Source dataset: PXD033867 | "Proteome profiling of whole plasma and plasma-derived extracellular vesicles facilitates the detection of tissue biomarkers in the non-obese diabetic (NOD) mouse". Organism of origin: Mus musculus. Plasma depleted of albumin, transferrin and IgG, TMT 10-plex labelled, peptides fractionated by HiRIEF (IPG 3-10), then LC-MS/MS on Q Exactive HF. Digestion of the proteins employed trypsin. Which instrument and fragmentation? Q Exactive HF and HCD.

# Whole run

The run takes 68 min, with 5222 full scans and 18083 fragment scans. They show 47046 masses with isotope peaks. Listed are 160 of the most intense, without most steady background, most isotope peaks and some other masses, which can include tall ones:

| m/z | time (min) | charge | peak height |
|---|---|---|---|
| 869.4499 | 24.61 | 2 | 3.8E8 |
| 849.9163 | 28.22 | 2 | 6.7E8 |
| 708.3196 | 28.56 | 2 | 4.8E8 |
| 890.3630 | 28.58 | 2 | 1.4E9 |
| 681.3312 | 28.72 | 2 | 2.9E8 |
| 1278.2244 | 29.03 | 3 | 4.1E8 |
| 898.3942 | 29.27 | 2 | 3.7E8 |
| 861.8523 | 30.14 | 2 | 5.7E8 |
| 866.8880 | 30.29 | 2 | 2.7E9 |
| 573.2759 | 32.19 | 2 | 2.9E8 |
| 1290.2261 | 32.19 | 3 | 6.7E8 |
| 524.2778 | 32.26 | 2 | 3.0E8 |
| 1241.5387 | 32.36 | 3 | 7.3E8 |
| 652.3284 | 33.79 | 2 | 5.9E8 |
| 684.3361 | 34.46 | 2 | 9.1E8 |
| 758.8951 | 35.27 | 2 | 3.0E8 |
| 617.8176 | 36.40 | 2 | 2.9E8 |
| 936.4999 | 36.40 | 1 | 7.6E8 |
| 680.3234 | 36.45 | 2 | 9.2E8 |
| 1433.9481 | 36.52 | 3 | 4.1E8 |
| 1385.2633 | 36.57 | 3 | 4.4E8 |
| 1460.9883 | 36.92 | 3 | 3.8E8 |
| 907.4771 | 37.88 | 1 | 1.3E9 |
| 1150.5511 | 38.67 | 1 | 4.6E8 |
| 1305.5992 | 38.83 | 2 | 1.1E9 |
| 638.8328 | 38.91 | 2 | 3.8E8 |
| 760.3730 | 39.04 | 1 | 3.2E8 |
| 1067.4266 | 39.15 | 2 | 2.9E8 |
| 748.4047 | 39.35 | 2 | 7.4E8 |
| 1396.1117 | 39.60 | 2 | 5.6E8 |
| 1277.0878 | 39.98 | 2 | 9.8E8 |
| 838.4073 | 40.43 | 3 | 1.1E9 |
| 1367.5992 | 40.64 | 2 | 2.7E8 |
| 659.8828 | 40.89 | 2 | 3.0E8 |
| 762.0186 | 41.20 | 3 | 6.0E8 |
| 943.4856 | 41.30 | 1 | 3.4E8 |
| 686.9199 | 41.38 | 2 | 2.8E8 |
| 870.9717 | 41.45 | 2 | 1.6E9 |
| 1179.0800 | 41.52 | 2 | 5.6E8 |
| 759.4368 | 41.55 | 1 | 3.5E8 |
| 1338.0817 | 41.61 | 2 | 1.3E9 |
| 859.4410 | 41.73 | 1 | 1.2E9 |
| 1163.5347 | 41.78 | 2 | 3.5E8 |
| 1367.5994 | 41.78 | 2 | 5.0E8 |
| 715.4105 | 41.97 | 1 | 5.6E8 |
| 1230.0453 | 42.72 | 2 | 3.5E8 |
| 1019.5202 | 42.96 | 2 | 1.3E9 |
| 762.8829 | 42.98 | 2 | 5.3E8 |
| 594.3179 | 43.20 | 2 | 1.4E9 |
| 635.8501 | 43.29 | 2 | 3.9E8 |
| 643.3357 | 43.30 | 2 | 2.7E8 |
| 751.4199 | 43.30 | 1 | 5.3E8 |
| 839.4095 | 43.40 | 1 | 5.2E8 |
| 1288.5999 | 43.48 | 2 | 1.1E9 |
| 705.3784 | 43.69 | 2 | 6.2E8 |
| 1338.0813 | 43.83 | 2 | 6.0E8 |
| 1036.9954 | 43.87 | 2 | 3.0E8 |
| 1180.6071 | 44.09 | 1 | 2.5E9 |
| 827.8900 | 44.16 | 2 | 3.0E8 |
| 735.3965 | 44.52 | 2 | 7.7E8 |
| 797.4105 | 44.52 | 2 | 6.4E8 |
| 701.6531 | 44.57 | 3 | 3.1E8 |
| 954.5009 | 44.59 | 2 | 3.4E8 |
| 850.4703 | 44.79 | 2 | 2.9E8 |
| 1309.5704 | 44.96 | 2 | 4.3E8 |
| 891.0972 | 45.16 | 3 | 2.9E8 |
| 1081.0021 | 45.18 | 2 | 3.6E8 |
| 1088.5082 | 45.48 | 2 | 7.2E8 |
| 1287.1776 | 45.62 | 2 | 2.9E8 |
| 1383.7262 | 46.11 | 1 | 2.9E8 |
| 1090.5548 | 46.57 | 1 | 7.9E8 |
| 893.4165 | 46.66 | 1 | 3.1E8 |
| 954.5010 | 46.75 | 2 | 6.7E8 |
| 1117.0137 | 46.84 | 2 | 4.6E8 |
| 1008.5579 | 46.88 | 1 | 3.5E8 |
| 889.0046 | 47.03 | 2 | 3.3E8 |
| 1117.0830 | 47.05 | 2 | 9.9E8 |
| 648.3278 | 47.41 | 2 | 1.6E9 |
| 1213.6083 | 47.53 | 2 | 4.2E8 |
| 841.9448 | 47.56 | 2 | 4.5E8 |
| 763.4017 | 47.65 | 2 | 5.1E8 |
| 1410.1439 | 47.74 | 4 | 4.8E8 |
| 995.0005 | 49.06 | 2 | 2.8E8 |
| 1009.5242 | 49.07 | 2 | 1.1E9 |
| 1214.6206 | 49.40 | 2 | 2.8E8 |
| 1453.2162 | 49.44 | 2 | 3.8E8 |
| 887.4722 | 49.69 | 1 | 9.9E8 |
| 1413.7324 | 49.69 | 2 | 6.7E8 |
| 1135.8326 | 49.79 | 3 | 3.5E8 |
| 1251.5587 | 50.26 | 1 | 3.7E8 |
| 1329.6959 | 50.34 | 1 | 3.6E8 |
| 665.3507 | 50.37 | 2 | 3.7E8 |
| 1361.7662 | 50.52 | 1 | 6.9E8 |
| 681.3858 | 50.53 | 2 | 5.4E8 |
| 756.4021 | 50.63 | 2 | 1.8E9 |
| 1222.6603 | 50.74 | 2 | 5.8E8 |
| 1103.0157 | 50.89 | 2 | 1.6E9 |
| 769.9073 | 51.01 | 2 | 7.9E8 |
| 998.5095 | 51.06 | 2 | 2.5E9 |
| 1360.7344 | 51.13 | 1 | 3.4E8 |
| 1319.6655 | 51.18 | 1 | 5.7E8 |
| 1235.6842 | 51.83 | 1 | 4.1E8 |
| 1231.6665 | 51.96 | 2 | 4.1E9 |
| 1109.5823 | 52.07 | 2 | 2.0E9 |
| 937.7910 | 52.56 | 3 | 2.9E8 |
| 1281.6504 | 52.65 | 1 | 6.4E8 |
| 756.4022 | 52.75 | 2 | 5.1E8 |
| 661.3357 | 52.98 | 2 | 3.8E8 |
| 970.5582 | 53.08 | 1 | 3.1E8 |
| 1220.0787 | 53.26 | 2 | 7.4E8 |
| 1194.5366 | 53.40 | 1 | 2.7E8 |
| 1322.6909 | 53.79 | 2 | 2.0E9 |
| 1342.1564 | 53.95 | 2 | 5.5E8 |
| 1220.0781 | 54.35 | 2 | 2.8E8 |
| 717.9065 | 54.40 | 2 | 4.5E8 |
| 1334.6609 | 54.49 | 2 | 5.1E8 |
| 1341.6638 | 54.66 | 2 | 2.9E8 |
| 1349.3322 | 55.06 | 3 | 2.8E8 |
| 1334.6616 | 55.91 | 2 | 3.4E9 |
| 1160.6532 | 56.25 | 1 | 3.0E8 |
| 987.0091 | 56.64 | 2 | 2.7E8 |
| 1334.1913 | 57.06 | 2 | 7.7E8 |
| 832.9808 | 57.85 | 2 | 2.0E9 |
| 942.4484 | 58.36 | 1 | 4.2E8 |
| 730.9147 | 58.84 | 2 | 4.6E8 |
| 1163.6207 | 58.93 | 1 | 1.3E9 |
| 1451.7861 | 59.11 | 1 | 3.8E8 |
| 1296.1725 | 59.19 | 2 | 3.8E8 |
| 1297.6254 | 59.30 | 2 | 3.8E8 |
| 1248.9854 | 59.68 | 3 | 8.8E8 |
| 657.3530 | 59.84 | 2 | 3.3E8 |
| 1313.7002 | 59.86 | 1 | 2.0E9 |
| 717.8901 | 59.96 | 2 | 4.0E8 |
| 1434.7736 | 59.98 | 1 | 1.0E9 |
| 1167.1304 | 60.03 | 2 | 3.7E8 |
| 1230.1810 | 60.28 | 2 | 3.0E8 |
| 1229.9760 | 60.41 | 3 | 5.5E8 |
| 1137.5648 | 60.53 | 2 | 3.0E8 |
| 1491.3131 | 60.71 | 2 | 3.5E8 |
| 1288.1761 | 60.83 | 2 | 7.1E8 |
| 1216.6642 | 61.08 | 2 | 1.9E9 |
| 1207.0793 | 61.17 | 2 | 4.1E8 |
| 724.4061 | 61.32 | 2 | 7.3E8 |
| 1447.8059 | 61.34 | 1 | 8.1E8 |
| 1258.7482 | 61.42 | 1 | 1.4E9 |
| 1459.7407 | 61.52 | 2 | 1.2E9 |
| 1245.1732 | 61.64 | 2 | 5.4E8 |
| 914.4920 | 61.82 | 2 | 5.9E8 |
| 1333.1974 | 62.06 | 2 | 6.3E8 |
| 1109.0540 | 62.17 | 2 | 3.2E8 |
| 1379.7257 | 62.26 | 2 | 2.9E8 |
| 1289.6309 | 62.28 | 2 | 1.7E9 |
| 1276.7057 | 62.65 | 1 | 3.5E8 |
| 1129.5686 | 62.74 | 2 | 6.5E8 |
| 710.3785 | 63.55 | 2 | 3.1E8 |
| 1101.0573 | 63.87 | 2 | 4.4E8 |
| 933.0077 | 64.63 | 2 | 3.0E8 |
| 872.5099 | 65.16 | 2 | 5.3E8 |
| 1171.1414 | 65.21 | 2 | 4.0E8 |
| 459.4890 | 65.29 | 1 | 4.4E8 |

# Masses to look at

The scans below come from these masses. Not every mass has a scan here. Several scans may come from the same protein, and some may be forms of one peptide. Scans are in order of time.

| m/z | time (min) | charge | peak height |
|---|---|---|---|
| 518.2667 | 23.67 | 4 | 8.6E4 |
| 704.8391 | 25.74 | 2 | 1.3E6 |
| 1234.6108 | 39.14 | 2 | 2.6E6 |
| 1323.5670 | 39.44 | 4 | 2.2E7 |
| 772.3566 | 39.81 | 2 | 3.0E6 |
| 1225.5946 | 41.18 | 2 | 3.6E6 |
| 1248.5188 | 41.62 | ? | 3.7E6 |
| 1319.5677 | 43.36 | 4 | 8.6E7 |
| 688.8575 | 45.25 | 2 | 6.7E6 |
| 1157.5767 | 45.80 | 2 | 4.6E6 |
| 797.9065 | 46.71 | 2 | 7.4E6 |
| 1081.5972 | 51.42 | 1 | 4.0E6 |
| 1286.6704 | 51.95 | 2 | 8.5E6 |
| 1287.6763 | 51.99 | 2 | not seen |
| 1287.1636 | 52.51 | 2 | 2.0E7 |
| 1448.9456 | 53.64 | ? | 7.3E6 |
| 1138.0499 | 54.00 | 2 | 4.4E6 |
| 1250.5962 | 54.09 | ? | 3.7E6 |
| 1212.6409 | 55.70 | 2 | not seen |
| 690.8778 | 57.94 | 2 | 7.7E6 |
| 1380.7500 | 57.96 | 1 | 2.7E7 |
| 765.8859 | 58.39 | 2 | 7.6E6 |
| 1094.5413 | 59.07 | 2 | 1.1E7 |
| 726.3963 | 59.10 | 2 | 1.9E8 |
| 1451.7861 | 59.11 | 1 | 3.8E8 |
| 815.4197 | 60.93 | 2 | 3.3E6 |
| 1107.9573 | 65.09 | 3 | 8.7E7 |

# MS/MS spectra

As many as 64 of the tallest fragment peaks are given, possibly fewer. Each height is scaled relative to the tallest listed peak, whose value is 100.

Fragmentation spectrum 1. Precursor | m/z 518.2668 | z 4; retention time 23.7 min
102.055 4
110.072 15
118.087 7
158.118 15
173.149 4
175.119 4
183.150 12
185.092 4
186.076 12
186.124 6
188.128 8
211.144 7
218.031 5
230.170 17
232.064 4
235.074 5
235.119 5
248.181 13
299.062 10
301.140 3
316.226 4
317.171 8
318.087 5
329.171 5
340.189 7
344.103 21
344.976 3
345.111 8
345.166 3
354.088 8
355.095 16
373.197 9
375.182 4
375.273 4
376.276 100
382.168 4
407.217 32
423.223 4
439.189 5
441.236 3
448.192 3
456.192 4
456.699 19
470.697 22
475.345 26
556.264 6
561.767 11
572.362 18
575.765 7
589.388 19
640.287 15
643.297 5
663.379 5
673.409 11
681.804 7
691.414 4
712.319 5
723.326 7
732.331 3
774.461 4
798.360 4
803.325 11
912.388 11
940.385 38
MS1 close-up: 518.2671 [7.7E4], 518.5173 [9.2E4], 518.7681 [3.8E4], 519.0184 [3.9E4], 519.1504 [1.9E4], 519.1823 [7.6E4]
Top candidate: DRFHSC(+57.02)HPLETTNVK(+229.16)
Match confidence: 99%
From: Leukemia inhibitory factor receptor (Lifr, P42703)
Ion assignments:
376.276 → y1
475.345 → y2
589.388 → y3
556.264 → b4
643.297 → b5
803.325 → b6
940.385 → b7
470.697 → b7^2
575.765 → b9^2
640.287 → b10^2
798.360 → b13^2
572.362 → y3-NH3
673.409 → y4-NH3
774.461 → y5-NH3
681.804 → b11-H2O^2
732.331 → b12-H2O^2
912.388 → a7
183.150 → internal PL-CO
211.144 → internal PL
235.119 → internal HP
340.189 → internal PLE
441.236 → internal RFH
102.055 → E immonium
110.072 → H immonium
230.170 → cleaved tag

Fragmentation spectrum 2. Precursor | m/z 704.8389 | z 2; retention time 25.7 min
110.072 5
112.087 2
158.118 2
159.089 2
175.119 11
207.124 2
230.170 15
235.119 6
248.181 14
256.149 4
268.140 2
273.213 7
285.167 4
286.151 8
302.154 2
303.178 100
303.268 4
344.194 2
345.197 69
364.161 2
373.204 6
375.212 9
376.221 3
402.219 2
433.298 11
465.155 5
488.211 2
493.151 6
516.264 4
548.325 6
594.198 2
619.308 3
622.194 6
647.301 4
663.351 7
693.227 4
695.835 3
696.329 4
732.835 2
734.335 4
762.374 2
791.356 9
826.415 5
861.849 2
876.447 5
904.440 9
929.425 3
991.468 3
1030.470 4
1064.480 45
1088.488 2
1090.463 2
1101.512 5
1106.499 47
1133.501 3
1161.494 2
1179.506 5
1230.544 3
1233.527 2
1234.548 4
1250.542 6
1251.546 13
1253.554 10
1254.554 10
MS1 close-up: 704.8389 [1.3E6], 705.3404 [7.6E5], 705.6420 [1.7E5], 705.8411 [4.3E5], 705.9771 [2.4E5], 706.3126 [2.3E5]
Top candidate: (+229.16)-N(+0.98)GNMSGISDQR
Match confidence: 99%
From: Heparin cofactor 2 (Serpind1, P49182)
Ion assignments:
175.119 → y1
303.178 → y2
762.374 → y7
1064.480 → y10
345.197 → b1
402.219 → b2
516.264 → b3
647.301 → b4
734.335 → b5
791.356 → b6
904.440 → b7
991.468 → b8
1106.499 → b9
1234.548 → b10
285.167 → y2-H2O
286.151 → y2-NH3
488.211 → y4-NH3
1088.488 → b9-H2O
619.308 → a4
876.447 → a7
695.835 → precursor-H2O^2
696.329 → precursor-NH3^2
112.087 → R-NH3 immonium
230.170 → cleaved tag

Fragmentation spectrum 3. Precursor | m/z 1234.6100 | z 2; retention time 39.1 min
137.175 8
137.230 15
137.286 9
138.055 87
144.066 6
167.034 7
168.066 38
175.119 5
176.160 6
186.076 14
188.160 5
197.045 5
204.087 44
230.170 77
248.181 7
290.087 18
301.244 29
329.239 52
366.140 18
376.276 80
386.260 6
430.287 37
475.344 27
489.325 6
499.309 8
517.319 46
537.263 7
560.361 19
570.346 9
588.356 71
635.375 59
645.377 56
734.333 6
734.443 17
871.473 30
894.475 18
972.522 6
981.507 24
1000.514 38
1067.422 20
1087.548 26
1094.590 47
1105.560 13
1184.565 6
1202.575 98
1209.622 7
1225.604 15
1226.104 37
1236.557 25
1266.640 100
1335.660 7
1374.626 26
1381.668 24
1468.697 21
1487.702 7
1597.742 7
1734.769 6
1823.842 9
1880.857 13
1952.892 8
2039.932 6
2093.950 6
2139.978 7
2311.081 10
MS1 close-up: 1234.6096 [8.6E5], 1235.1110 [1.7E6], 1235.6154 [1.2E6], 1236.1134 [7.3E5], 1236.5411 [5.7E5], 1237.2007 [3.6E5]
Top candidate: (+229.16)-VTSAGPEESDGDLSC(+57.02)VC(+57.02)VK(+229.16)
Match confidence: 99%
From: Platelet factor 4 (Pf4, Q9Z126)
Ion assignments:
376.276 → y1
475.344 → y2
635.375 → y3
734.443 → y4
894.475 → y5
981.507 → y6
1094.590 → y7
1209.622 → y8
1266.640 → y9
1381.668 → y10
1468.697 → y11
1597.742 → y12
1823.842 → y14
1880.857 → y15
2139.978 → y18
329.239 → b1
430.287 → b2
517.319 → b3
588.356 → b4
645.377 → b5
871.473 → b7
1000.514 → b8
1087.548 → b9
1202.575 → b10
1374.626 → b12
1487.702 → b13
1734.769 → b15
499.309 → b3-H2O
570.346 → b4-H2O
1184.565 → b10-H2O
301.244 → a1
489.325 → a3
560.361 → a4
972.522 → a8
1225.604 → precursor-H2O^2
1226.104 → precursor-NH3^2
230.170 → cleaved tag

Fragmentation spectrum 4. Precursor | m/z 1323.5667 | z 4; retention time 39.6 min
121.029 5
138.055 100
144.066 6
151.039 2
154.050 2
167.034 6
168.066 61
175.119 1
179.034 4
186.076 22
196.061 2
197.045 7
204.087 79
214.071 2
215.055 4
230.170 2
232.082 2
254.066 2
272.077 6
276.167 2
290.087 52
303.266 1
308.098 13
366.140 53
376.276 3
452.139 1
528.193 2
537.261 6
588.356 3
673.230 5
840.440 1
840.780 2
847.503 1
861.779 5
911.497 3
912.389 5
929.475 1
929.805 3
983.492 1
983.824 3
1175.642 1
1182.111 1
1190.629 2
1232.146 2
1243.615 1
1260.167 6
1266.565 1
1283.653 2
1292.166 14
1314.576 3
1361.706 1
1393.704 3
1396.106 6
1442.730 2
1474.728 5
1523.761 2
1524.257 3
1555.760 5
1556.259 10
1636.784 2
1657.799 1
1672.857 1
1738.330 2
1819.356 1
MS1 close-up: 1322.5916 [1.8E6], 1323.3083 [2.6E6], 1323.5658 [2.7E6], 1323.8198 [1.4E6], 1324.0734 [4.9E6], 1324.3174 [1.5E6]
Top candidate: unknown

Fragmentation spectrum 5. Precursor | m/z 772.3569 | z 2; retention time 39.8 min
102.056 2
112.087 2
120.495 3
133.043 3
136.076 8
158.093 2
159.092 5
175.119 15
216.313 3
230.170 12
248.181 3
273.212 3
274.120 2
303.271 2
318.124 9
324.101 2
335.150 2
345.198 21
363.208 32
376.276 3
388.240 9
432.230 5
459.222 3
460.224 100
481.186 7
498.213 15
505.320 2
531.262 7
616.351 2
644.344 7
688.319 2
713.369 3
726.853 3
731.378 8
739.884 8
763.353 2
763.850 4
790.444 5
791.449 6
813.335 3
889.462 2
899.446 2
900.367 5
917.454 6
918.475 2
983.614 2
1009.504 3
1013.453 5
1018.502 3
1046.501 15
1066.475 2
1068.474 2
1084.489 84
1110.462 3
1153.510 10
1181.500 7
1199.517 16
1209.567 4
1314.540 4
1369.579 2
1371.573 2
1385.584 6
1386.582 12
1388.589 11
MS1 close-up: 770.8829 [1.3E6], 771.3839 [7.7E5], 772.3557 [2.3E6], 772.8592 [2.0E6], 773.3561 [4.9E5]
Top candidate: (+229.16)-DN(+0.98)ALSWEYC(+57.02)R
Match confidence: 99%
From: Hepatocyte growth factor activator serine protease (Hgfac, Q9R098)
Ion assignments:
175.119 → y1
335.150 → y2
498.213 → y3
813.335 → y5
900.367 → y6
1013.453 → y7
1084.489 → y8
1199.517 → y9
345.198 → b1
460.224 → b2
531.262 → b3
644.344 → b4
731.378 → b5
917.454 → b6
1046.501 → b7
1209.567 → b8
158.093 → y1-NH3
318.124 → y2-NH3
481.186 → y3-NH3
1066.475 → y8-H2O
1181.500 → y9-H2O
713.369 → b5-H2O
899.446 → b6-H2O
432.230 → a2
616.351 → a4
889.462 → a6
1018.502 → a7
763.353 → precursor-H2O^2
763.850 → precursor-NH3^2
274.120 → internal SW
324.101 → internal YC(+57.02)
102.056 → E immonium
112.087 → R-NH3 immonium
133.043 → C(cam) immonium
136.076 → Y immonium
159.092 → W immonium
230.170 → cleaved tag

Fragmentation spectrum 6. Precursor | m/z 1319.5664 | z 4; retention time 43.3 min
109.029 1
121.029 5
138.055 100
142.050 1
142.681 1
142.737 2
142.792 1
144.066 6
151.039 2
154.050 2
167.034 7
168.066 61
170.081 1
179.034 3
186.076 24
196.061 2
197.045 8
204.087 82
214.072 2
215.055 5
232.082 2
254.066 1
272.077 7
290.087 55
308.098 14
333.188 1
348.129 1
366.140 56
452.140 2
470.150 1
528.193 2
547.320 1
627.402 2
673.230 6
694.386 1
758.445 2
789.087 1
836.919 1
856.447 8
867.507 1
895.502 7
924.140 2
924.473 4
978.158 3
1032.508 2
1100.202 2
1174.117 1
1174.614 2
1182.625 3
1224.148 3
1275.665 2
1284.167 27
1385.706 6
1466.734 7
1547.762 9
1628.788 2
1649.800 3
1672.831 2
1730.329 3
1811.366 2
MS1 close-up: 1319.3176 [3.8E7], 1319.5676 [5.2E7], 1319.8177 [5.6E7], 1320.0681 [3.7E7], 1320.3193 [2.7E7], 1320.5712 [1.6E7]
Top candidate: (+229.16)-LGVQMHPGQEIHN(+2908.98)FTLTGR via the M+2 peak
Match confidence: 90%
From: Leukemia inhibitory factor receptor (Lifr, P42703)
Ion assignments:
333.188 → y3
547.320 → y5
694.386 → y6
627.402 → b4
758.445 → b5
895.502 → b6
867.507 → a6
138.055 → oxonium HexNAc fragment
144.066 → oxonium HexNAc fragment
168.066 → oxonium HexNAc-2H2O
186.076 → oxonium HexNAc-H2O
204.087 → oxonium HexNAc
290.087 → oxonium NeuGc-H2O
308.098 → oxonium NeuGc
366.140 → oxonium HexHexNAc
528.193 → oxonium Hex2HexNAc
856.447 → Y1^3
924.140 → Y2^3
978.158 → Y3^3
1182.625 → Y0^2
1284.167 → Y1^2
1385.706 → Y2^2
1466.734 → Y3^2
1547.762 → Y4^2
1628.788 → Y5^2
924.473 → Y2^3+i

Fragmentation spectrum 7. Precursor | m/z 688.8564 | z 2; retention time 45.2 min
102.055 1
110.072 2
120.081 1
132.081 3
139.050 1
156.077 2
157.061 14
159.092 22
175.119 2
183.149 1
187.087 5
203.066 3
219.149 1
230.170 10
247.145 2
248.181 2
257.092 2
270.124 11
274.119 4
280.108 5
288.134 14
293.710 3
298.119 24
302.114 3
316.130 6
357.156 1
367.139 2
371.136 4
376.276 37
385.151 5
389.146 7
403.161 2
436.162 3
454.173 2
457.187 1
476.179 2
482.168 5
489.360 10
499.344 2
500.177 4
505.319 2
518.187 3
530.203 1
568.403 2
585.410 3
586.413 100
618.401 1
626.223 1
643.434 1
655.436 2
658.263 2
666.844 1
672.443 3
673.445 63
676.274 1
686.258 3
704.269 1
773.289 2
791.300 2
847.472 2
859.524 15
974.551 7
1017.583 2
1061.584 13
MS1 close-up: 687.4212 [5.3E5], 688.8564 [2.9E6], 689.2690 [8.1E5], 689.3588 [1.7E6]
Top candidate: EWSDWSPLK(+229.16)
Match confidence: 99%
From: Leukemia inhibitory factor receptor (Lifr, P42703)
Ion assignments:
376.276 → y1
489.360 → y2
586.413 → y3
673.445 → y4
859.524 → y5
974.551 → y6
1061.584 → y7
316.130 → b2
403.161 → b3
518.187 → b4
704.269 → b5
791.300 → b6
568.403 → y3-H2O
655.436 → y4-H2O
298.119 → b2-H2O
385.151 → b3-H2O
500.177 → b4-H2O
686.258 → b5-H2O
773.289 → b6-H2O
102.055 → a1
288.134 → a2
676.274 → a5
203.066 → internal SD
274.119 → internal WS
302.114 → internal DW
371.136 → internal WSD-H2O
389.146 → internal WSD
476.179 → internal SDWS
159.092 → W immonium
230.170 → cleaved tag

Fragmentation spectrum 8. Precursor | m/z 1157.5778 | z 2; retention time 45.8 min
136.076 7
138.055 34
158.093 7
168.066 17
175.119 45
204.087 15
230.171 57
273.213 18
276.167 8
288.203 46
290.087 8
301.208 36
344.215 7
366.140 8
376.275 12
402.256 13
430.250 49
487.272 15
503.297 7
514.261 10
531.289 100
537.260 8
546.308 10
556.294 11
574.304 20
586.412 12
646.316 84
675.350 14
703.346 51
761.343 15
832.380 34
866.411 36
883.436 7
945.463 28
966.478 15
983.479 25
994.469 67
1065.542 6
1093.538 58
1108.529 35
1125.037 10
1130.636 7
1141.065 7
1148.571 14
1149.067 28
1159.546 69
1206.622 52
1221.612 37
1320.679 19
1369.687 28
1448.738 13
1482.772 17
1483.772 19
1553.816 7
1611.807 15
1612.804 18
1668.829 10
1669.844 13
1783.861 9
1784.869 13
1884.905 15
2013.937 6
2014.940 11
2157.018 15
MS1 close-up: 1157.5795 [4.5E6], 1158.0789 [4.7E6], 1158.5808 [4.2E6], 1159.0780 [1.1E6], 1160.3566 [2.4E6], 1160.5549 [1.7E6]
Top candidate: (+229.16)-AEGSEYQVLYIADDNEIR
Match confidence: 99%
From: Prolow-density lipoprotein receptor-related protein 1 (Lrp1, Q91ZX7)
Ion assignments:
175.119 → y1
288.203 → y2
531.289 → y4
646.316 → y5
761.343 → y6
832.380 → y7
945.463 → y8
1108.529 → y9
1221.612 → y10
1320.679 → y11
1448.738 → y12
1611.807 → y13
1884.905 → y16
2013.937 → y17
301.208 → b1
430.250 → b2
487.272 → b3
574.304 → b4
703.346 → b5
866.411 → b6
994.469 → b7
1093.538 → b8
1206.622 → b9
1369.687 → b10
1482.772 → b11
1553.816 → b12
1668.829 → b13
1783.861 → b14
158.093 → y1-NH3
514.261 → y4-NH3
556.294 → b4-H2O
273.213 → a1
402.256 → a2
546.308 → a4
675.350 → a5
966.478 → a7
1065.542 → a8
1148.571 → precursor-H2O^2
1149.067 → precursor-NH3^2
136.076 → Y immonium
230.171 → cleaved tag
1483.772 → b11+i
1612.804 → y13+i
1669.844 → b13+i
1784.869 → b14+i
2014.940 → y17+i

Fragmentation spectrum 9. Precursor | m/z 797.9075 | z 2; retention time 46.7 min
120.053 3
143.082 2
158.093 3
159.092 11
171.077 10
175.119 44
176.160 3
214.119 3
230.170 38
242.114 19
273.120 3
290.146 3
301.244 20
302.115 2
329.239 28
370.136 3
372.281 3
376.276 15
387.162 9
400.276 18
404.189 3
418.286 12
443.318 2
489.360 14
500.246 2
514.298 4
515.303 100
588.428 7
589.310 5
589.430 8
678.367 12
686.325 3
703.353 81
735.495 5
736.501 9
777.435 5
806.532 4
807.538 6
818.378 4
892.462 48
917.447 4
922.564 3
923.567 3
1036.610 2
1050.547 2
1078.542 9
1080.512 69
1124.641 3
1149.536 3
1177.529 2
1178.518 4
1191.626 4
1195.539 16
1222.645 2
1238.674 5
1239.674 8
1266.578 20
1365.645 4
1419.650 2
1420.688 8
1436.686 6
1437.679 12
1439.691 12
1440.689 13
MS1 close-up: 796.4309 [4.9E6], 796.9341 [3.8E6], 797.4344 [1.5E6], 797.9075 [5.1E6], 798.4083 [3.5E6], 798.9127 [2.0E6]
Top candidate: (+229.16)-VAN(+0.98)YVDWINDR
Match confidence: 99%
From: Hepatocyte growth factor activator serine protease (Hgfac, Q9R098)
Ion assignments:
175.119 → y1
290.146 → y2
404.189 → y3
703.353 → y5
818.378 → y6
917.447 → y7
1080.512 → y8
1195.539 → y9
1266.578 → y10
329.239 → b1
400.276 → b2
515.303 → b3
678.367 → b4
777.435 → b5
892.462 → b6
1078.542 → b7
1191.626 → b8
1420.688 → b10
158.093 → y1-NH3
273.120 → y2-NH3
387.162 → y3-NH3
500.246 → y4-NH3
686.325 → y5-NH3
1177.529 → y9-H2O
1178.518 → y9-NH3
301.244 → a1
372.281 → a2
1050.547 → a7
302.115 → internal DW
159.092 → W immonium
230.170 → cleaved tag

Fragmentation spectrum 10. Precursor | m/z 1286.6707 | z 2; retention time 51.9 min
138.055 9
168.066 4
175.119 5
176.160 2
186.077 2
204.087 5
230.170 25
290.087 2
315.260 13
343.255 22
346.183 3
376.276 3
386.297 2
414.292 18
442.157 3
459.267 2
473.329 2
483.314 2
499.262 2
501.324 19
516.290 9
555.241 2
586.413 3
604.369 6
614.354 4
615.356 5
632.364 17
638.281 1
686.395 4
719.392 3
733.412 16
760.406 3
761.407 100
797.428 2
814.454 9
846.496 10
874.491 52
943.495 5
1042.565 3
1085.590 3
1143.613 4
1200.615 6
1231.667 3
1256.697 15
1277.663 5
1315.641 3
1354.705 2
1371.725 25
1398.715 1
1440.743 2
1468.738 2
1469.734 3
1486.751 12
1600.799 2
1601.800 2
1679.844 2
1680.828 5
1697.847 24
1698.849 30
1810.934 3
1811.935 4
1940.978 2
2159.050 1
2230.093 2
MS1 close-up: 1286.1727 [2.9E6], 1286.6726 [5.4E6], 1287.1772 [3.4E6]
Top candidate: (+229.16)-IASMEIPNDDITVEQAVGLGNR via the M+1 peak
Match confidence: 99%
From: Leukemia inhibitory factor receptor (Lifr, P42703)
Ion assignments:
175.119 → y1
346.183 → y3
459.267 → y4
516.290 → y5
615.356 → y6
686.395 → y7
814.454 → y8
943.495 → y9
1042.565 → y10
1143.613 → y11
1256.697 → y12
1371.725 → y13
1486.751 → y14
1600.799 → y15
1697.847 → y16
1810.934 → y17
343.255 → b1
414.292 → b2
501.324 → b3
632.364 → b4
761.407 → b5
874.491 → b6
1085.590 → b8
1200.615 → b9
1315.641 → b10
499.262 → y5-NH3
797.428 → y8-NH3
1354.705 → y13-NH3
1468.738 → y14-H2O
1469.734 → y14-NH3
1679.844 → y16-H2O
1680.828 → y16-NH3
483.314 → b3-H2O
614.354 → b4-H2O
315.260 → a1
386.297 → a2
473.329 → a3
604.369 → a4
733.412 → a5
846.496 → a6
1277.663 → precursor-NH3^2
442.157 → internal PNDD
555.241 → internal PNDDI
230.170 → cleaved tag
1601.800 → y15+i
1698.849 → y16+i
1811.935 → y17+i

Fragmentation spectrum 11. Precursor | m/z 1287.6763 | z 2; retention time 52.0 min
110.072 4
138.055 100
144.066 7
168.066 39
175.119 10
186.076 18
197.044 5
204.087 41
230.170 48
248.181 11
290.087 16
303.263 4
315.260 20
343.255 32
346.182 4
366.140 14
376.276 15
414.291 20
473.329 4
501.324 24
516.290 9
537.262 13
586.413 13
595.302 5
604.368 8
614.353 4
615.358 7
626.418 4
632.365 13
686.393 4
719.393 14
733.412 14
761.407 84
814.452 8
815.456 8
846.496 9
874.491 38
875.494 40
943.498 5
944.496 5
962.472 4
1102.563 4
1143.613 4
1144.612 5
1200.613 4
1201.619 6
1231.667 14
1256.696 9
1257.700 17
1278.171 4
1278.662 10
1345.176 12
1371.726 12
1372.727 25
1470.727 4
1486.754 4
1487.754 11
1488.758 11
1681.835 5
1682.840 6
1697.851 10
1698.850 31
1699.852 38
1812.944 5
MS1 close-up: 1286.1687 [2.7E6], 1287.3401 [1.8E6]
Top candidate: (+229.16)-IASMEIPNDDITVEQAVGLGNR via the M+3 peak
Match confidence: 99%
From: Leukemia inhibitory factor receptor (Lifr, P42703)
Ion assignments:
175.119 → y1
346.182 → y3
516.290 → y5
615.358 → y6
686.393 → y7
814.452 → y8
943.498 → y9
1143.613 → y11
1256.696 → y12
1371.726 → y13
1486.754 → y14
1697.851 → y16
343.255 → b1
414.291 → b2
501.324 → b3
632.365 → b4
761.407 → b5
874.491 → b6
1200.613 → b9
614.353 → b4-H2O
315.260 → a1
473.329 → a3
604.368 → a4
733.412 → a5
846.496 → a6
230.170 → cleaved tag
815.456 → y8+i
875.494 → b6+i
944.496 → y9+i
1144.612 → y11+i
1201.619 → b9+i
1257.700 → y12+i
1372.727 → y13+i
1487.754 → y14+i
1488.758 → y14+2i
1698.850 → y16+i
1699.852 → y16+2i

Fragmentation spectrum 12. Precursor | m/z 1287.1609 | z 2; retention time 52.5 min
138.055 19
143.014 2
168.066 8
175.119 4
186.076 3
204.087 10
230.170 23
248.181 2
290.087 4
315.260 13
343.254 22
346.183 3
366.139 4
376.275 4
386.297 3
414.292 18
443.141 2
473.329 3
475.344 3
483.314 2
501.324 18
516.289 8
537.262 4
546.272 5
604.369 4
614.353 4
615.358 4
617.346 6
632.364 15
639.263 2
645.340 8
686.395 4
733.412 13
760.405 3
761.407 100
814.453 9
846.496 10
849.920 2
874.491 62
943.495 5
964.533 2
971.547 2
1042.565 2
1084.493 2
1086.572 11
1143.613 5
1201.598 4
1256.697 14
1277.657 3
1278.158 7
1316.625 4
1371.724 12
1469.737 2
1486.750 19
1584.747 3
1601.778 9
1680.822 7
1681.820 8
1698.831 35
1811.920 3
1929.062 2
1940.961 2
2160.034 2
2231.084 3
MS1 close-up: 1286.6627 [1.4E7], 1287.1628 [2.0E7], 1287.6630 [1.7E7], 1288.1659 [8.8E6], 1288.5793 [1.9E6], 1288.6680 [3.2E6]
Top candidate: (+229.16)-IASMEIPN(+0.98)DDITVEQAVGLGNR via the M+1 peak
Match confidence: 90%
From: Leukemia inhibitory factor receptor (Lifr, P42703)
Ion assignments:
175.119 → y1
346.183 → y3
516.289 → y5
615.358 → y6
686.395 → y7
814.453 → y8
943.495 → y9
1042.565 → y10
1143.613 → y11
1256.697 → y12
1371.724 → y13
1486.750 → y14
1601.778 → y15
1698.831 → y16
849.920 → y16^2
1811.920 → y17
1940.961 → y18
343.254 → b1
414.292 → b2
501.324 → b3
632.364 → b4
761.407 → b5
874.491 → b6
971.547 → b7
1086.572 → b8
1201.598 → b9
1316.625 → b10
1469.737 → y14-NH3
1584.747 → y15-NH3
1680.822 → y16-H2O
483.314 → b3-H2O
614.353 → b4-H2O
315.260 → a1
386.297 → a2
473.329 → a3
604.369 → a4
733.412 → a5
846.496 → a6
1277.657 → precursor-H2O^2
1278.158 → precursor-NH3^2
443.141 → internal PN(+0.98)DD
230.170 → cleaved tag
1681.820 → y16-H2O+i

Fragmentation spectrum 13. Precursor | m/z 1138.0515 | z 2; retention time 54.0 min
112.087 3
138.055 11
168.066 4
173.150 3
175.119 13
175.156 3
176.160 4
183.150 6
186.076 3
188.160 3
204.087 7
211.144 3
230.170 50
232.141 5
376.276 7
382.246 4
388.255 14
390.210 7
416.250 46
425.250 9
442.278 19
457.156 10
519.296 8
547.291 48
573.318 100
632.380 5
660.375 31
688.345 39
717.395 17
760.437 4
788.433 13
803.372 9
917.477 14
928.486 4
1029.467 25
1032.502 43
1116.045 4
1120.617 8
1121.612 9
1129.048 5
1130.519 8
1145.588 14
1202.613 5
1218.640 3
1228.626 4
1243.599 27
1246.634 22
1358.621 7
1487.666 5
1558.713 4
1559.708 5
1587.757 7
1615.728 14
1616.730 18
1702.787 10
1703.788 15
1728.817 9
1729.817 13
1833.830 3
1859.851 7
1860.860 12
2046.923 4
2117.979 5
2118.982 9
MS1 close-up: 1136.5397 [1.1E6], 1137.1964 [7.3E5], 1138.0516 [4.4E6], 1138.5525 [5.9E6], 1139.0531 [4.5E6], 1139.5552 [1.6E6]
Top candidate: (+229.16)-WMLGAEDLTPEDDMPIGR
Match confidence: 99%
From: Receptor-type tyrosine-protein phosphatase delta (Ptprd, Q64487)
Ion assignments:
175.119 → y1
232.141 → y2
442.278 → y4
573.318 → y5
688.345 → y6
803.372 → y7
1029.467 → y9
1130.519 → y10
1243.599 → y11
1358.621 → y12
1487.666 → y13
1558.713 → y14
1615.728 → y15
1728.817 → y16
1859.851 → y17
416.250 → b1
547.291 → b2
660.375 → b3
717.395 → b4
788.433 → b5
917.477 → b6
1032.502 → b7
1145.588 → b8
1246.634 → b9
1587.757 → b12
1702.787 → b13
1833.830 → b14
425.250 → y4-NH3
1228.626 → b9-H2O
388.255 → a1
519.296 → a2
632.380 → a3
760.437 → a5
1218.640 → a9
1129.048 → precursor-H2O^2
183.150 → internal PI-CO
211.144 → internal PI
457.156 → internal PEDD
112.087 → R-NH3 immonium
230.170 → cleaved tag
1559.708 → y14+i
1616.730 → y15+i
1703.788 → b13+i
1729.817 → y16+i
1860.860 → y17+i

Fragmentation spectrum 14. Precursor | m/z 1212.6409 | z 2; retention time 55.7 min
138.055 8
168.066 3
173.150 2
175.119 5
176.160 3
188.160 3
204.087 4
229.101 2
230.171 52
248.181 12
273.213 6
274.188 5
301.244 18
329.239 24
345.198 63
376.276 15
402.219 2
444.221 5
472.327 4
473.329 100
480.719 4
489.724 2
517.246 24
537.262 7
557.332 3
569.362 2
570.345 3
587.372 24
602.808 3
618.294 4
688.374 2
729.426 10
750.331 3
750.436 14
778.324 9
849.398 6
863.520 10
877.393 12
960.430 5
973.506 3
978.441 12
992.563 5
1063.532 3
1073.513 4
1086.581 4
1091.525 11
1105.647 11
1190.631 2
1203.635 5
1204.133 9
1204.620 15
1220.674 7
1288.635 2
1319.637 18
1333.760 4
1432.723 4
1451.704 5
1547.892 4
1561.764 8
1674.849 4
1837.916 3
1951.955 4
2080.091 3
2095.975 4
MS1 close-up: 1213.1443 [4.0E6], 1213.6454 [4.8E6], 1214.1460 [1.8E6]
Top candidate: (+229.16)-N(+0.98)GDTC(+57.02)VTLLDLELYNPK(+229.16)
Match confidence: 99%
From: Prolow-density lipoprotein receptor-related protein 1 (Lrp1, Q91ZX7)
Ion assignments:
376.276 → y1
473.329 → y2
587.372 → y3
750.436 → y4
863.520 → y5
992.563 → y6
1105.647 → y7
1220.674 → y8
1333.760 → y9
1547.892 → y11
2080.091 → y16
345.198 → b1
402.219 → b2
517.246 → b3
618.294 → b4
778.324 → b5
877.393 → b6
978.441 → b7
1091.525 → b8
1204.620 → b9
1319.637 → b10
1432.723 → b11
1561.764 → b12
1674.849 → b13
1837.916 → b14
1951.955 → b15
569.362 → y3-H2O
570.345 → y3-NH3
960.430 → b7-H2O
1073.513 → b8-H2O
750.331 → a5
849.398 → a6
1063.532 → a8
1203.635 → precursor-H2O^2
1204.133 → precursor-NH3^2
230.171 → cleaved tag

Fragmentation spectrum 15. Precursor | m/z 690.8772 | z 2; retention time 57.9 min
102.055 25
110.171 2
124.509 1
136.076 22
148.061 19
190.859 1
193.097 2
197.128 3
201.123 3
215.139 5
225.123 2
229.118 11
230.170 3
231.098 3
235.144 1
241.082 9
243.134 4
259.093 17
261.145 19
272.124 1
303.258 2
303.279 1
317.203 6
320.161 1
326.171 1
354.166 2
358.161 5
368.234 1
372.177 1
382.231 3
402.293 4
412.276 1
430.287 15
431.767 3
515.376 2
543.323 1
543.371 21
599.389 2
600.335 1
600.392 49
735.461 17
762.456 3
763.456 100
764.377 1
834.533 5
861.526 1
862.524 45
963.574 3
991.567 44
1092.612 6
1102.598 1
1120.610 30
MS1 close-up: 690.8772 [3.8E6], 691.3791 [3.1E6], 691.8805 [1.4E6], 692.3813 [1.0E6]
Top candidate: (+229.16)-SIIGYVEELE
Match confidence: 99%
From: a variant or close relative of Leukemia inhibitory factor receptor (Lifr, P42703)
Ion assignments:
148.061 → y1
261.145 → y2
317.203 → b1
430.287 → b2
543.371 → b3
600.392 → b4
763.456 → b5
862.524 → b6
991.567 → b7
1120.610 → b8
243.134 → y2-H2O
372.177 → y3-H2O
412.276 → b2-H2O
1102.598 → b8-H2O
402.293 → a2
515.376 → a3
735.461 → a5
834.533 → a6
963.574 → a7
1092.612 → a8
201.123 → internal VE-CO
229.118 → internal VE
231.098 → internal EE-CO
241.082 → internal EE-H2O
259.093 → internal EE
320.161 → internal GYV
358.161 → internal VEE
102.055 → E immonium
136.076 → Y immonium
230.170 → cleaved tag

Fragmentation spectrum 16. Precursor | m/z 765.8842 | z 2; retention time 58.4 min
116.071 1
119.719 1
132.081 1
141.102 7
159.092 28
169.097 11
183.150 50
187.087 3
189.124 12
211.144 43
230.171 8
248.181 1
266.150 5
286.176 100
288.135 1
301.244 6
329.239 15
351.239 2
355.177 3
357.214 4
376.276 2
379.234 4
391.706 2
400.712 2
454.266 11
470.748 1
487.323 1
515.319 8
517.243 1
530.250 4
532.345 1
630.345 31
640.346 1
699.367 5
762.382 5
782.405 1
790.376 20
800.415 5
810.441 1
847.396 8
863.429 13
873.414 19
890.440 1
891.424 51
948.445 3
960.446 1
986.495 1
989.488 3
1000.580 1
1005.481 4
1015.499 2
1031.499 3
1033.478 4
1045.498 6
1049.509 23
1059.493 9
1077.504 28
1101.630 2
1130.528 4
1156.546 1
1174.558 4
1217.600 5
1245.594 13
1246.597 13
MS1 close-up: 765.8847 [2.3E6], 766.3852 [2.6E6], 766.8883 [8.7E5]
Top candidate: (+229.16)-VWDC(+57.02)TWPAPLG
Match confidence: 99%
From: Leukemia inhibitory factor receptor (Lifr, P42703)
Ion assignments:
189.124 → y2
286.176 → y3
357.214 → y4
454.266 → y5
640.346 → y6
329.239 → b1
515.319 → b2
630.345 → b3
790.376 → b4
891.424 → b5
1077.504 → b6
1174.558 → b7
1245.594 → b8
873.414 → b5-H2O
1059.493 → b6-H2O
1156.546 → b7-H2O
301.244 → a1
487.323 → a2
762.382 → a4
863.429 → a5
1049.509 → a6
1217.600 → a8
141.102 → internal PA-CO
169.097 → internal PA
183.150 → internal PL-CO
211.144 → internal PL
266.150 → internal PAP
288.135 → internal TW
355.177 → internal WPA
379.234 → internal PAPL
159.092 → W immonium
230.171 → cleaved tag
1246.597 → b8+i

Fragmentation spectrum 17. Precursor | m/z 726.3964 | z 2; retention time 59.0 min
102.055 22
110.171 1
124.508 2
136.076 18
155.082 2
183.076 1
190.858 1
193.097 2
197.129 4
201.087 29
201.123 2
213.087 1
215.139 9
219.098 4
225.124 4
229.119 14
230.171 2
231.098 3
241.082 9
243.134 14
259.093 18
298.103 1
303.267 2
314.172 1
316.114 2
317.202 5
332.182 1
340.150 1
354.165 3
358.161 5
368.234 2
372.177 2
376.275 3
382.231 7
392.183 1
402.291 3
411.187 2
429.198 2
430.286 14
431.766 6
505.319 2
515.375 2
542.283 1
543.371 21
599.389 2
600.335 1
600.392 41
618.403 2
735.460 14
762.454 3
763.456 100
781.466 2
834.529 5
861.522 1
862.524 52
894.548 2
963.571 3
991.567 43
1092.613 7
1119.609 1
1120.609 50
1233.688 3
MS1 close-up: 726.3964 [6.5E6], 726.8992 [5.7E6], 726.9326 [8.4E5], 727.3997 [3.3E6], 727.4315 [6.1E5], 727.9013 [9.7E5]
Against scan 15, this peptide measures about 71.04 Da heavier. Recurring here: scan 15's b1, b2, b3, b4, b5, b6, b7 and b8. Shifted by that mass: scan 15's y1 to 219.098 (y2 here), y2 to 332.182 (y3 here).
Top candidate: (+229.16)-SIIGYVEELEA
Match confidence: 99%
From: a variant or close relative of Leukemia inhibitory factor receptor (Lifr, P42703)
Ion assignments:
219.098 → y2
332.182 → y3
317.202 → b1
430.286 → b2
543.371 → b3
600.392 → b4
763.456 → b5
862.524 → b6
991.567 → b7
1120.609 → b8
1233.688 → b9
201.087 → y2-H2O
314.172 → y3-H2O
402.291 → a2
515.375 → a3
735.460 → a5
834.529 → a6
963.571 → a7
1092.613 → a8
201.123 → internal VE-CO
215.139 → internal EL-CO
225.124 → internal EL-H2O
229.119 → internal VE
231.098 → internal EE-CO
241.082 → internal EE-H2O
243.134 → internal EL
259.093 → internal EE
340.150 → internal VEE-H2O
354.165 → internal EEL-H2O
358.161 → internal VEE
372.177 → internal EEL
392.183 → internal YVE
102.055 → E immonium
136.076 → Y immonium
230.171 → cleaved tag

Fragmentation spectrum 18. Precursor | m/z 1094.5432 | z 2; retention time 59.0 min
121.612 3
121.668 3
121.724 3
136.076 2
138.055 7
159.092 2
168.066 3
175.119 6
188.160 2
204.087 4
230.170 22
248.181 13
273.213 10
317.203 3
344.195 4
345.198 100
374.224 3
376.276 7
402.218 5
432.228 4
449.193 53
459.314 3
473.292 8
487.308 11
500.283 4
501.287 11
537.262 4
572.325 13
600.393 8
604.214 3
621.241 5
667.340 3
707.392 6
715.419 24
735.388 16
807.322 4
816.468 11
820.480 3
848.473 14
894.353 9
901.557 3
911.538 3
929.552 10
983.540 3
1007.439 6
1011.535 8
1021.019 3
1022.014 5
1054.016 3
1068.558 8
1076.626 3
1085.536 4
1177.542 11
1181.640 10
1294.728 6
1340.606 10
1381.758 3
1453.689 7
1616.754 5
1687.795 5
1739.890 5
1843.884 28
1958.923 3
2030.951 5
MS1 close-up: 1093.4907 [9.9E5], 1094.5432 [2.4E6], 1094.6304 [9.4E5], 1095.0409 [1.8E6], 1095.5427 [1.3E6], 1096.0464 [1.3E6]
Top candidate: (+229.16)-N(+0.98)GVAYLYGIISWGDGC(+57.02)GR
Match confidence: 99%
From: Hepatocyte growth factor activator serine protease (Hgfac, Q9R098)
Ion assignments:
175.119 → y1
449.193 → y4
621.241 → y6
807.322 → y7
894.353 → y8
1007.439 → y9
1177.542 → y11
1340.606 → y12
1453.689 → y13
1616.754 → y14
1687.795 → y15
1843.884 → y17
345.198 → b1
402.218 → b2
501.287 → b3
572.325 → b4
735.388 → b5
848.473 → b6
1011.535 → b7
1068.558 → b8
1181.640 → b9
1294.728 → b10
1381.758 → b11
1739.890 → b14
604.214 → y6-NH3
317.203 → a1
374.224 → a2
473.292 → a3
707.392 → a5
820.480 → a6
983.540 → a7
1085.536 → precursor-H2O^2
136.076 → Y immonium
159.092 → W immonium
230.170 → cleaved tag

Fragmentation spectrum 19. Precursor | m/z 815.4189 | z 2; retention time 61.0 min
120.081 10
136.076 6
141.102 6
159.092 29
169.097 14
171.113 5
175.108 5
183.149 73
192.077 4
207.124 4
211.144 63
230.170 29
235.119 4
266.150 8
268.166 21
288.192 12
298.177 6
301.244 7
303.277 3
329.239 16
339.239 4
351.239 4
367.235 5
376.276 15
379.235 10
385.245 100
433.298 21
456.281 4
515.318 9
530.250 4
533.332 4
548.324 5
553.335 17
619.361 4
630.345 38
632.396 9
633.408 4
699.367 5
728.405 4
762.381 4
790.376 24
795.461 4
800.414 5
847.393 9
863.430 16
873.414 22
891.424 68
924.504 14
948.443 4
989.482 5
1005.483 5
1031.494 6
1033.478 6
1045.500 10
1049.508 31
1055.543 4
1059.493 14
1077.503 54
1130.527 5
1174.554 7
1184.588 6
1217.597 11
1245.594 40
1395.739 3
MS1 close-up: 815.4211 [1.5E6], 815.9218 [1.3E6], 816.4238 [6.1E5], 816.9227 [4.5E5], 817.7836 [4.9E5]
Relative to scan 16, this peptide measures about 99.07 Da heavier. The peaks in common include scan 16's b1, b2, b3, b4, b5, b6, b7 and b8. Shifted by that mass: scan 16's y2 to 288.192 (y3 here), y3 to 385.245 (y4 here), y4 to 456.281 (y5 here), y5 to 553.335 (y6 here).
Top candidate: (+229.16)-VWDC(+57.02)TWPAPLGV
Match confidence: 99%
From: Leukemia inhibitory factor receptor (Lifr, P42703)
Ion assignments:
175.108 → y2
288.192 → y3
385.245 → y4
456.281 → y5
553.335 → y6
329.239 → b1
515.318 → b2
630.345 → b3
790.376 → b4
891.424 → b5
1077.503 → b6
1174.554 → b7
1245.594 → b8
367.235 → y4-H2O
873.414 → b5-H2O
1059.493 → b6-H2O
301.244 → a1
762.381 → a4
863.430 → a5
1049.508 → a6
1217.597 → a8
141.102 → internal PA-CO
169.097 → internal PA
171.113 → internal LG
183.149 → internal PL-CO
211.144 → internal PL
266.150 → internal PAP
268.166 → internal PLG
379.235 → internal PAPL
159.092 → W immonium
230.170 → cleaved tag

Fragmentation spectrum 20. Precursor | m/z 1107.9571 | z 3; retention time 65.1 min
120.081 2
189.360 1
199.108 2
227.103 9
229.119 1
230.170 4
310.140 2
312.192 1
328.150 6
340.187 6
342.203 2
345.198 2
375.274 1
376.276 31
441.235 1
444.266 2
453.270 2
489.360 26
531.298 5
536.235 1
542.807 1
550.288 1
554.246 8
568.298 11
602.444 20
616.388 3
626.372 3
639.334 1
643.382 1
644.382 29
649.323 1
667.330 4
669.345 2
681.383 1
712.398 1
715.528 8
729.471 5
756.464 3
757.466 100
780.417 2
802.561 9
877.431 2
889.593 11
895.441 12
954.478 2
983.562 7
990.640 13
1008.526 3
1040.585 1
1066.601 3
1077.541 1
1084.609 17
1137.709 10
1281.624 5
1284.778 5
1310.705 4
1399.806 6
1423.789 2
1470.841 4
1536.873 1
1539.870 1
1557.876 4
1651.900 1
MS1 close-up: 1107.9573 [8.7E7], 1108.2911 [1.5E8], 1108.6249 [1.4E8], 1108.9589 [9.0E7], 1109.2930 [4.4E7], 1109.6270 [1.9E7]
Top candidate: (+229.16)-DVSLIPETPEILDLSADFFTSSLLLK(+229.16)
Match confidence: 99%
From: Leukemia inhibitory factor receptor (Lifr, P42703)
Ion assignments:
376.276 → y1
489.360 → y2
602.444 → y3
715.528 → y4
802.561 → y5
889.593 → y6
990.640 → y7
1137.709 → y8
1284.778 → y9
1399.806 → y10
1470.841 → y11
1557.876 → y12
345.198 → b1
444.266 → b2
531.298 → b3
644.382 → b4
757.466 → b5
983.562 → b7
1084.609 → b8
1310.705 → b10
1423.789 → b11
1536.873 → b12
1651.900 → b13
1539.870 → y12-H2O
626.372 → b4-H2O
1066.601 → b8-H2O
616.388 → a4
729.471 → a5
199.108 → internal TP
227.103 → internal PE
229.119 → internal LD
310.140 → internal PET-H2O
328.150 → internal PET
340.187 → internal IPE
342.203 → internal ILD
441.235 → internal IPET
453.270 → internal LIPE
554.246 → internal PETPE
568.298 → internal PEILD
667.330 → internal PETPEI
681.383 → internal PEILDL
120.081 → F immonium
230.170 → cleaved tag

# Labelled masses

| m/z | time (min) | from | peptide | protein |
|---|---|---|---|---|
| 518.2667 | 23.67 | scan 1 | DRFHSC(+57.02)HPLETTNVK(+229.16) | Lifr |
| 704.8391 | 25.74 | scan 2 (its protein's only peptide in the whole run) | (+229.16)-N(+0.98)GNMSGISDQR | Serpind1 (rests on one peptide) |
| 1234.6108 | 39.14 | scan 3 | (+229.16)-VTSAGPEESDGDLSC(+57.02)VC(+57.02)VK(+229.16) | Pf4 |
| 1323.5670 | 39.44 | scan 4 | no label | - |
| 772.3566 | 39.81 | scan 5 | (+229.16)-DN(+0.98)ALSWEYC(+57.02)R | Hgfac |
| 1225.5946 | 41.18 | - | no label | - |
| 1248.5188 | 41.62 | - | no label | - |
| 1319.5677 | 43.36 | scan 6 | (+229.16)-LGVQMHPGQEIHN(+2908.98)FTLTGR via the M+2 peak | Lifr |
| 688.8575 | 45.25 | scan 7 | EWSDWSPLK(+229.16) | Lifr |
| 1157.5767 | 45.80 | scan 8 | (+229.16)-AEGSEYQVLYIADDNEIR | Lrp1 |
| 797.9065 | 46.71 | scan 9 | (+229.16)-VAN(+0.98)YVDWINDR | Hgfac |
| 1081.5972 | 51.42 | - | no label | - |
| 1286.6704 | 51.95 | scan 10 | (+229.16)-IASMEIPNDDITVEQAVGLGNR via the M+1 peak | Lifr |
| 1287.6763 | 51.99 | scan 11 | (+229.16)-IASMEIPNDDITVEQAVGLGNR via the M+3 peak | Lifr |
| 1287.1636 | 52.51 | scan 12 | (+229.16)-IASMEIPN(+0.98)DDITVEQAVGLGNR via the M+1 peak | Lifr |
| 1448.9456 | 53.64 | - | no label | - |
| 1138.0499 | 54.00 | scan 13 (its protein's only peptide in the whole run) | (+229.16)-WMLGAEDLTPEDDMPIGR | Ptprd (rests on one peptide) |
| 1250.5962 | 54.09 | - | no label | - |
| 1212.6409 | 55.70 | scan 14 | (+229.16)-N(+0.98)GDTC(+57.02)VTLLDLELYNPK(+229.16) | Lrp1 |
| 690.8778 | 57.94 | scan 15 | (+229.16)-SIIGYVEELE | a variant or close relative of Lifr |
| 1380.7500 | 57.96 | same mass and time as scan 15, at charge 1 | (+229.16)-SIIGYVEELE | a variant or close relative of Lifr |
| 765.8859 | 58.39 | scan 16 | (+229.16)-VWDC(+57.02)TWPAPLG | Lifr |
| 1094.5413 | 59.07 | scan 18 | (+229.16)-N(+0.98)GVAYLYGIISWGDGC(+57.02)GR | Hgfac |
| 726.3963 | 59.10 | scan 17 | (+229.16)-SIIGYVEELEA | a variant or close relative of Lifr |
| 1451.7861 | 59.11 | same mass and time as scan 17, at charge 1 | (+229.16)-SIIGYVEELEA | a variant or close relative of Lifr |
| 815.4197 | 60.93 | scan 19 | (+229.16)-VWDC(+57.02)TWPAPLGV | Lifr |
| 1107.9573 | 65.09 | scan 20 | (+229.16)-DVSLIPETPEILDLSADFFTSSLLLK(+229.16) | Lifr |

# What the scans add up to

- Scans 1, 6, 7, 10, 11, 12, 15, 16, 17, 19 and 20: 9 peptides of Leukemia inhibitory factor receptor (Lifr, P42703) or of its close relatives.
- Scans 5, 9 and 18: 3 peptides of Hepatocyte growth factor activator serine protease (Hgfac, Q9R098). These scans cover residues 351-360, 605-622 and 632-642 of its 653 residues.
- Scans 8 and 14: 2 peptides of Prolow-density lipoprotein receptor-related protein 1 (Lrp1, Q91ZX7). These scans cover residues 311-327 and 3863-3880 of its 4545 residues.